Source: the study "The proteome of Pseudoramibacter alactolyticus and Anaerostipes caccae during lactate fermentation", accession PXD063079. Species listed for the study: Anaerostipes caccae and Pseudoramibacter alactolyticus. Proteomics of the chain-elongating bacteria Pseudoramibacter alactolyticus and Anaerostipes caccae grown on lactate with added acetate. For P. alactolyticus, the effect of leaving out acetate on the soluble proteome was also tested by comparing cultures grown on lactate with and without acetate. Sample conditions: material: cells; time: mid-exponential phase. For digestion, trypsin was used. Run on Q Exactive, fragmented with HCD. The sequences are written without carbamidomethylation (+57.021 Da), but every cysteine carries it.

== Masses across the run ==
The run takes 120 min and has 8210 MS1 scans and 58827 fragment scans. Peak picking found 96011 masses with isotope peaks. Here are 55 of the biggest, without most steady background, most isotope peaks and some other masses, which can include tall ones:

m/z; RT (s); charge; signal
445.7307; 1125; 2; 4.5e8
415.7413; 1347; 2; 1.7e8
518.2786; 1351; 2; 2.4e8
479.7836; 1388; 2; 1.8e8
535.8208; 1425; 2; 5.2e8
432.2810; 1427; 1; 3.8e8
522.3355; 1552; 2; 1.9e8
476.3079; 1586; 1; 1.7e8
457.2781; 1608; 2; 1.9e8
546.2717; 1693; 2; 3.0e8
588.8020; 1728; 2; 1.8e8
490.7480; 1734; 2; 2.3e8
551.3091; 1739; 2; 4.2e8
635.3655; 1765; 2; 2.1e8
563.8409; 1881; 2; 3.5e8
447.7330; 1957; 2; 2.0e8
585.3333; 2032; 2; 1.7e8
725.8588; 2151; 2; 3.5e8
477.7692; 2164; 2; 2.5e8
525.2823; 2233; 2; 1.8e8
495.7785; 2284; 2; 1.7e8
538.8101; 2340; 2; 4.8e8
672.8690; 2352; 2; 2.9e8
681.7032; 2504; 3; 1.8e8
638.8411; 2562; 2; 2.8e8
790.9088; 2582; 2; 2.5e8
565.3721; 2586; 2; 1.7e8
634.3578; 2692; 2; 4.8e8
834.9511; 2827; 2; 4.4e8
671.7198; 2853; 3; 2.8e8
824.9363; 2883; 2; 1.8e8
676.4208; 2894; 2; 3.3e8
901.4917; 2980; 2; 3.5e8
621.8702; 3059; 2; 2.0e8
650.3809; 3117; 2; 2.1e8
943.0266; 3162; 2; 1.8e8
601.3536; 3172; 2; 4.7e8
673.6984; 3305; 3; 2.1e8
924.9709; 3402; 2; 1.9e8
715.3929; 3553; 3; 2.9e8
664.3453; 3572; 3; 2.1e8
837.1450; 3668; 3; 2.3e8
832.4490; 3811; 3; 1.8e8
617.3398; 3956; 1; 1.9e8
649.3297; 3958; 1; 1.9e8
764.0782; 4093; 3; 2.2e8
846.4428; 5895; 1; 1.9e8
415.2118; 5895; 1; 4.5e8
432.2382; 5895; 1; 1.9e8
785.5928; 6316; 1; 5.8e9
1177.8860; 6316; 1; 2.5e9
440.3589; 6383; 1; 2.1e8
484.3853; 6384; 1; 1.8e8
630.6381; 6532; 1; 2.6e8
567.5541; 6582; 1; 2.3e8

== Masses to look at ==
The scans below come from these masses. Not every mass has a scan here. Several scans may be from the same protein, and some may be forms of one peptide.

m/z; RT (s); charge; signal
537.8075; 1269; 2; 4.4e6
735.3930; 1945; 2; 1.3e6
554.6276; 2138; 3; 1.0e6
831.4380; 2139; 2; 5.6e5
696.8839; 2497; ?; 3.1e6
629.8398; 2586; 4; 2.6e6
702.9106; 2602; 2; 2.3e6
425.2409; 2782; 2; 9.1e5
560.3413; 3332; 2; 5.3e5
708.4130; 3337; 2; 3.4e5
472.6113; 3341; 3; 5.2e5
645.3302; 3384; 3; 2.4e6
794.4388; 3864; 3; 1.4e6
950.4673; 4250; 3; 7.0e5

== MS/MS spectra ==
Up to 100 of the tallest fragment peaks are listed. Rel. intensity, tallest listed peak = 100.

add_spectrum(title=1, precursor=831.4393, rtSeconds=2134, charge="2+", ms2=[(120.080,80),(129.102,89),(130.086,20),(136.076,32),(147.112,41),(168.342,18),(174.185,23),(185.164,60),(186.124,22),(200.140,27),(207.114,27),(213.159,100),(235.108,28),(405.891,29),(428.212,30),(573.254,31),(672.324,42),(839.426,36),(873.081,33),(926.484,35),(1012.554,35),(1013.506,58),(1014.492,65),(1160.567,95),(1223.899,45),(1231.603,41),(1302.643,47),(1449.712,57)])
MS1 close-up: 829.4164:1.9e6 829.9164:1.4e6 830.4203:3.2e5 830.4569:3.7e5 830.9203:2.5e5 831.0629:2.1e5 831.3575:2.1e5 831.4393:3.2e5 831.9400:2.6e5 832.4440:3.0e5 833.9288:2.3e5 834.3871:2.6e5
Best candidate: LVFAAFSGSHQDAIAK, good
Fragment assignments: immonium F (120.080), y1-H2O (129.102), y1-NH3 (130.086), y1 (147.112), a2 (185.164), y2-H2O (200.140), int. FS-CO (207.114), b2 (213.159), int. FS (235.108), int. QDAI (428.212), y10 (1013.506), y11 (1160.567), y12 (1231.603), y13 (1302.643), y14 (1449.712)

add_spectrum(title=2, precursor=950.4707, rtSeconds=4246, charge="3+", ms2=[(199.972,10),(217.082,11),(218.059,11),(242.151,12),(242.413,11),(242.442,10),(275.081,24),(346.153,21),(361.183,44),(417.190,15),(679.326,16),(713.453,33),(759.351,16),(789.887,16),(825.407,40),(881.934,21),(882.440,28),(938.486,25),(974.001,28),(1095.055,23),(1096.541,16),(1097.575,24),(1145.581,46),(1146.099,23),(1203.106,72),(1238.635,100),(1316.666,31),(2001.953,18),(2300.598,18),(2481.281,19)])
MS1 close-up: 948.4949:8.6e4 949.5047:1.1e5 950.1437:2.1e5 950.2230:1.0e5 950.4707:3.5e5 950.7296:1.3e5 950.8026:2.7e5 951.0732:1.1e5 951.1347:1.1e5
Best candidate: GCGVADTELALLAGADRVEGTLFGN[Deamidated]GER, tentative
Fragment assignments: int. DT (217.082), b2 (218.059), int. LAG (242.151), b3 (275.081), y3 (361.183), y15++ (789.887), y16++ (825.407), y17++ (881.934), y17++ iso1 (882.440), y18++ (938.486), y19++ (974.001), y21++ (1095.055), y22++ (1145.581), y23++ (1203.106), y24++ (1238.635), y26++ (1316.666)

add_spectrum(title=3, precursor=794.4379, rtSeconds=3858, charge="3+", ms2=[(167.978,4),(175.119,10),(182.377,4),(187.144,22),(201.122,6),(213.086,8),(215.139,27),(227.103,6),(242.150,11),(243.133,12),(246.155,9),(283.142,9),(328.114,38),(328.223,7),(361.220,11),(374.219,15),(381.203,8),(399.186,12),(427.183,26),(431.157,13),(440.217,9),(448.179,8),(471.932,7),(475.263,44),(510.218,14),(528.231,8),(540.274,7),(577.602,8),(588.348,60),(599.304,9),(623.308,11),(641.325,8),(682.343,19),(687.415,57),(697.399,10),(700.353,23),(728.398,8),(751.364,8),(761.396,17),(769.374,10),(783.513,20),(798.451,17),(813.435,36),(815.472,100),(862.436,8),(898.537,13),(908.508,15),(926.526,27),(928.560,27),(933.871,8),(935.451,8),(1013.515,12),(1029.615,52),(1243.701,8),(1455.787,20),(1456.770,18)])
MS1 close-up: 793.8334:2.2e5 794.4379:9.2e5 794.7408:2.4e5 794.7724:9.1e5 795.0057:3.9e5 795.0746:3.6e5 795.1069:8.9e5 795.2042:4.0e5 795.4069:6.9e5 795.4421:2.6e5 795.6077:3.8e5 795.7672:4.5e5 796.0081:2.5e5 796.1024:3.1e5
Best candidate: TLIEQDLIPDDVTIQVLTQAR, firm
Fragment assignments: y1 (175.119), a2 (187.144), int. VT (201.122), int. PD (213.086), b2 (215.139), int. IQ (242.150), int. IE (243.133), y2 (246.155), int. PDD (328.114), b3 (328.223), y3 (374.219), int. PDDV (427.183), y4 (475.263), int. PDDVT (528.231), y5 (588.348), b6-H2O (682.343), y6 (687.415), b6 (700.353), y13++ (728.398), y7-NH3 (798.451), b7 (813.435), y7 (815.472), b8-H2O (908.508), b8 (926.526), y8 (928.560), y9 (1029.615), y11 (1243.701), y13 (1455.787)

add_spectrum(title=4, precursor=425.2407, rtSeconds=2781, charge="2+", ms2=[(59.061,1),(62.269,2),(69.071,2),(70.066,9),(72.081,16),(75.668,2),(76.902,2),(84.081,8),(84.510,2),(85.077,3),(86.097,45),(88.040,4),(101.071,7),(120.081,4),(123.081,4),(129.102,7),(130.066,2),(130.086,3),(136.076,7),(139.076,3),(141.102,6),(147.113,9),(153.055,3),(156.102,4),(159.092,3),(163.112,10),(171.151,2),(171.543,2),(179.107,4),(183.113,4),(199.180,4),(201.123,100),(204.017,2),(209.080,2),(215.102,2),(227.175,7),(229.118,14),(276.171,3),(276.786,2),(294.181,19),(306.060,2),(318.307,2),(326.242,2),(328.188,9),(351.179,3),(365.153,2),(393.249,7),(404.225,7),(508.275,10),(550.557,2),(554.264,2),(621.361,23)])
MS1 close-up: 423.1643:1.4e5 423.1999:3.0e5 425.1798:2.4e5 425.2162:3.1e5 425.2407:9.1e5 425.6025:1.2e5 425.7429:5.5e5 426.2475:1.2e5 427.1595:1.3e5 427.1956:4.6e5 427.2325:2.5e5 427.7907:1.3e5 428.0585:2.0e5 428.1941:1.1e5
Best candidate: DILDVFK, firm
Fragment assignments: immonium V (72.081), immonium K-NH3 (84.081), immonium L/I (86.097), a1 (88.040), immonium F (120.081), y1-H2O (129.102), y1-NH3 (130.086), y1 (147.113), int. IL-CO (199.180), a2 (201.123), int. DV (215.102), int. IL (227.175), b2 (229.118), y2-H2O (276.171), y2 (294.181), int. LDV (328.188), y3 (393.249), y4 (508.275), y5 (621.361)

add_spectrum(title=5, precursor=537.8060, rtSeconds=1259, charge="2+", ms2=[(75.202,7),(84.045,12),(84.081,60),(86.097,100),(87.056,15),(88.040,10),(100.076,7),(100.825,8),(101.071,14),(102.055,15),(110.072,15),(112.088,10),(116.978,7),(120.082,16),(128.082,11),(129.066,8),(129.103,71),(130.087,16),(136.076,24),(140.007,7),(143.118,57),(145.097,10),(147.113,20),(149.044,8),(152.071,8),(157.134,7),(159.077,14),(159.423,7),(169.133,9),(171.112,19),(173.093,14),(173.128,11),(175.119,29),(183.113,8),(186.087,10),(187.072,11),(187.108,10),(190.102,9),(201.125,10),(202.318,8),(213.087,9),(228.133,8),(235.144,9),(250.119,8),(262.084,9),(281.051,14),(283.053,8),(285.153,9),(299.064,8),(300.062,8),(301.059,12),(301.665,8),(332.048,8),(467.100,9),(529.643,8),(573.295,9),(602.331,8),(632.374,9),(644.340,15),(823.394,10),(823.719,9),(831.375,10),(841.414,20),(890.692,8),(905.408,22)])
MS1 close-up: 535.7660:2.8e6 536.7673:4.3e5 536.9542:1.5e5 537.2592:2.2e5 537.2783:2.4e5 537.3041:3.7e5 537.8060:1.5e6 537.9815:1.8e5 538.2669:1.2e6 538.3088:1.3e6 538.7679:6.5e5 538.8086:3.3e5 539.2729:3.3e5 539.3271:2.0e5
Best candidate: no peptide assigned

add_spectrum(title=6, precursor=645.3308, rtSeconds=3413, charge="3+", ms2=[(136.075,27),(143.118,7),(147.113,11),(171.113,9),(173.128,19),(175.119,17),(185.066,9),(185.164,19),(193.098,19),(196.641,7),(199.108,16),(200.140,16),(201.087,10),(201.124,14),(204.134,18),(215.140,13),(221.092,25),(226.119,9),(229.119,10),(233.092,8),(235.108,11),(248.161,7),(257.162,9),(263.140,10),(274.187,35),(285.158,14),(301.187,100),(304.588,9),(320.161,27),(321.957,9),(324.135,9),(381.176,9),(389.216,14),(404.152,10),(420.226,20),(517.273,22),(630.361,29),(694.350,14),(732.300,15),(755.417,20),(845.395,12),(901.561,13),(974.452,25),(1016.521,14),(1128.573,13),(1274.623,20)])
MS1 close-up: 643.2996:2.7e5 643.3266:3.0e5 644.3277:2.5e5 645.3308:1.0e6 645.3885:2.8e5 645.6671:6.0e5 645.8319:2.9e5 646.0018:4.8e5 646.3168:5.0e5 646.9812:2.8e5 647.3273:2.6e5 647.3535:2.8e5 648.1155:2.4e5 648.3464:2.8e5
Best candidate: GGIGYVLEENFGFHIPGK, good
Fragment assignments: immonium Y (136.075), y1 (147.113), a3 (200.140), y2 (204.134), a4 (257.162), b4 (285.158), y3 (301.187), int. GYV (320.161), y12++ (694.350), y7 (755.417), y9 (1016.521), y11 (1274.623)

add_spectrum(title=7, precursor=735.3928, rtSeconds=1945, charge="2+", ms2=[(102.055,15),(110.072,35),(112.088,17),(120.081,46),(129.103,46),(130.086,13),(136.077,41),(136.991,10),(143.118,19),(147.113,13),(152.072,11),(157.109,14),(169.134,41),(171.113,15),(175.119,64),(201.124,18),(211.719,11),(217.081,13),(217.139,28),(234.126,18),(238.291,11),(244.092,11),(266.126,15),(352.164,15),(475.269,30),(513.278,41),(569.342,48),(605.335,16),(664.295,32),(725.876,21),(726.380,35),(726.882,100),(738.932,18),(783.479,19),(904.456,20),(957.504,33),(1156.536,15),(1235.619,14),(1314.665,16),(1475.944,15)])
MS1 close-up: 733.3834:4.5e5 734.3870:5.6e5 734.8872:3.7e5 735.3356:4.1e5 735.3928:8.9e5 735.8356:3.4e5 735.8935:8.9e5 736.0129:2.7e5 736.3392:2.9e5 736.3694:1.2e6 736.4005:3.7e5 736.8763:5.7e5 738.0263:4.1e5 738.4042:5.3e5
Best candidate: none found

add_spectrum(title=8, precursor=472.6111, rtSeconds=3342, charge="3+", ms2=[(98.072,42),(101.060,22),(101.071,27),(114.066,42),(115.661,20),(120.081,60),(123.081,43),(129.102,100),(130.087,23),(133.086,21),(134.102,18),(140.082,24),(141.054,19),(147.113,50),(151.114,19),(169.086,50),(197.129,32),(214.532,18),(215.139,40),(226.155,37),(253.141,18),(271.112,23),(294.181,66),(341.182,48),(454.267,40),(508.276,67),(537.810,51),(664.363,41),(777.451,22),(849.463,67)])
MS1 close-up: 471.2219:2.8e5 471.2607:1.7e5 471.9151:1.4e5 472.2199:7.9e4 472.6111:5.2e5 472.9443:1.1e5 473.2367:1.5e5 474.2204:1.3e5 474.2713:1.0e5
Relative to scan 4, the neutral mass is about 566.34 Da heavier. Recurring here: scan 4's y1, y2 and y4.
Best candidate: ELVPKDILDVFK, firm
Fragment assignments: immonium F (120.081), y1-H2O (129.102), y1-NH3 (130.087), y1 (147.113), y3++ (197.129), a2 (215.139), int. PK (226.155), y2 (294.181), int. PKD (341.182), int. PKDI (454.267), y4 (508.276), y9++ (537.810), b6-H2O (664.363), b7-H2O (777.451), y7 (849.463)

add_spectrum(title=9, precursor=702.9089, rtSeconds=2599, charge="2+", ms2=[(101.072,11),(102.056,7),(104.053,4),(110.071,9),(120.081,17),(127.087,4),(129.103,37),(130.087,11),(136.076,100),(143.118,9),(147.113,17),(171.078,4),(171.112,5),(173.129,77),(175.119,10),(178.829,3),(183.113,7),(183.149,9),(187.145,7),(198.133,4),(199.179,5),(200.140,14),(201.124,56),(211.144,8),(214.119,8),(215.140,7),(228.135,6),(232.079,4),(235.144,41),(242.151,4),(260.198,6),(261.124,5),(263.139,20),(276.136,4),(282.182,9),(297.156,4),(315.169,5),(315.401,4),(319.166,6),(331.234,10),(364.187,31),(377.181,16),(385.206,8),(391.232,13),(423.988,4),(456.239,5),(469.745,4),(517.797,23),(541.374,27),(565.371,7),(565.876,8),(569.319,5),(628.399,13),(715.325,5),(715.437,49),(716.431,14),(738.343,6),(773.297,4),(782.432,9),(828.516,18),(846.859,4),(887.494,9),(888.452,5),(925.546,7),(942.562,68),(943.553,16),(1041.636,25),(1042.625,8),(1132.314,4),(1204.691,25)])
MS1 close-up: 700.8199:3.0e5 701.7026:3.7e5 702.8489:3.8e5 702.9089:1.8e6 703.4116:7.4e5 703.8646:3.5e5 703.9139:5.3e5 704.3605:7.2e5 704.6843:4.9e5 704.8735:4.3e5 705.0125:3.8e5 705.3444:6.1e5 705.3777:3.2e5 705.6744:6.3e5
Best candidate: TVYVNISSPIALK, firm
Fragment assignments: y1-H2O (129.103), y1-NH3 (130.087), immonium Y (136.076), y1 (147.113), a2 (173.129), b2-H2O (183.113), int. PI-CO (183.149), int. NI-CO (200.140), b2 (201.124), int. PI (211.144), int. VN (214.119), int. NI (228.135), int. VY-CO (235.144), y2 (260.198), int. VY (263.139), int. PIA (282.182), int. NIS-H2O (297.156), int. NIS (315.169), y3 (331.234), b3 (364.187), int. YVN (377.181), int. ISSP (385.206), y5 (541.374), y6 (628.399), y7 (715.437), y8 (828.516), y9-NH3 (925.546), y9 (942.562), y10 (1041.636), y11 (1204.691)

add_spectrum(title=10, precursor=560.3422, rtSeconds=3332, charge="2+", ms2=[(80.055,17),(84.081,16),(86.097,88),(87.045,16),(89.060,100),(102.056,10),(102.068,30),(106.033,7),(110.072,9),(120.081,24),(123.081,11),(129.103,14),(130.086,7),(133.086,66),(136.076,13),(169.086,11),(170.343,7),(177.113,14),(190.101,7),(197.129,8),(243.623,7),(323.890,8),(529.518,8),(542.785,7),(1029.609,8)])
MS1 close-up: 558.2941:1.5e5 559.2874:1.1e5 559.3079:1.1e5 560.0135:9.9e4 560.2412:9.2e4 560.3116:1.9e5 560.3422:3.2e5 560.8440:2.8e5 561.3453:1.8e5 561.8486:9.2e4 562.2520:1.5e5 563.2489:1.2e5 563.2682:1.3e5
Best candidate: unknown

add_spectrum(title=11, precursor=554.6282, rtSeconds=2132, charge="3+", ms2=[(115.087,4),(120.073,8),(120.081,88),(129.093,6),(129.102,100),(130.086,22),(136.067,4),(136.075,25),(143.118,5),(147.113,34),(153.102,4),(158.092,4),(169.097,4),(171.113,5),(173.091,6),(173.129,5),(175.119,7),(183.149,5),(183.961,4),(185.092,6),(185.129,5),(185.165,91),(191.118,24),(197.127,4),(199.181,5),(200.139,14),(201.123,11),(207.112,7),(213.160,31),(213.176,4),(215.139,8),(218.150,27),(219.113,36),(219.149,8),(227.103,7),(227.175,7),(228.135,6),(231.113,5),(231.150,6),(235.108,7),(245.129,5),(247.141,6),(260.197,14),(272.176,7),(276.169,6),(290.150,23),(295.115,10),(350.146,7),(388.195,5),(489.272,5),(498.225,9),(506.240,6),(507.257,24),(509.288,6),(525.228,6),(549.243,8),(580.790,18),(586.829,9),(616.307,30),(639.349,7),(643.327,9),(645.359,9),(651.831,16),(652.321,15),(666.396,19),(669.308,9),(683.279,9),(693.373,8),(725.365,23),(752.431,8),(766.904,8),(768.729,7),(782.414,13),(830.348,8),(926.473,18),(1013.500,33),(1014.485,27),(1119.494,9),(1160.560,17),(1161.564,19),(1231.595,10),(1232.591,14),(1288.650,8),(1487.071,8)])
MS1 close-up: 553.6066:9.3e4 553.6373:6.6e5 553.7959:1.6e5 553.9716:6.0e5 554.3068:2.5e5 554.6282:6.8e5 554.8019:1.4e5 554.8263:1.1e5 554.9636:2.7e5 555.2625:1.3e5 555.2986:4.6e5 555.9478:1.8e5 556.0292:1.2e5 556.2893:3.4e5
The same neutral mass as scan 1, at another charge and at about the same time. The peaks in common include scan 1's b2, y1, y10, y11 and y12.
Best candidate: LVFAAFSGSHQDAIAK, firm
Fragment assignments: immonium F (120.081), y1-H2O (129.102), y1-NH3 (130.086), y1 (147.113), int. AI (185.129), a2 (185.165), int. FA-CO (191.118), y2-H2O (200.139), y2-NH3 (201.123), int. FS-CO (207.112), b2 (213.160), y2 (218.150), int. FA (219.113), int. FS (235.108), int. FAA (290.150), y10++ (507.257), y11++ (580.790), y12++ (616.307), y6 (645.359), y13++ (651.831), y14++ (725.365), y7 (782.414), y9 (926.473), y10 (1013.500), y11 (1160.560), y11 iso1 (1161.564), y12 (1231.595), y12 iso1 (1232.591)

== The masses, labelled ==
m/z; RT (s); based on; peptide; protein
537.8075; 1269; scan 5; no label; -
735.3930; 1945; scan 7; no label; -
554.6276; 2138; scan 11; LVFAAFSGSHQDAIAK; leuA
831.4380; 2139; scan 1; LVFAAFSGSHQDAIAK; leuA
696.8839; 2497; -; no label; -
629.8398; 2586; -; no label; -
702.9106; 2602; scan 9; TVYVNISSPIALK; leuA
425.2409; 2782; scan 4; DILDVFK; leuA
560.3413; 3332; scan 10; no label; -
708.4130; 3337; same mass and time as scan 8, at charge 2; ELVPKDILDVFK; leuA
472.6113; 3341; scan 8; ELVPKDILDVFK; leuA
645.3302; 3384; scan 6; GGIGYVLEENFGFHIPGK; leuA
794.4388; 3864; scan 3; TLIEQDLIPDDVTIQVLTQAR; leuA
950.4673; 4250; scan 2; GCGVADTELALLAGADRVEGTLFGN[Deamidated]GER (only a guess); leuA, if the peptide is right

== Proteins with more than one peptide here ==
- Scans 1, 3, 4, 6, 8, 9 and 11: 6 peptides of 2-isopropylmalate synthase (leuA, B0MIX5, Anaerostipes caccae). These scans cover residues 92-112, 334-349, 392-409 and 428-452 of its 558 residues. Scan 2 may belong here too.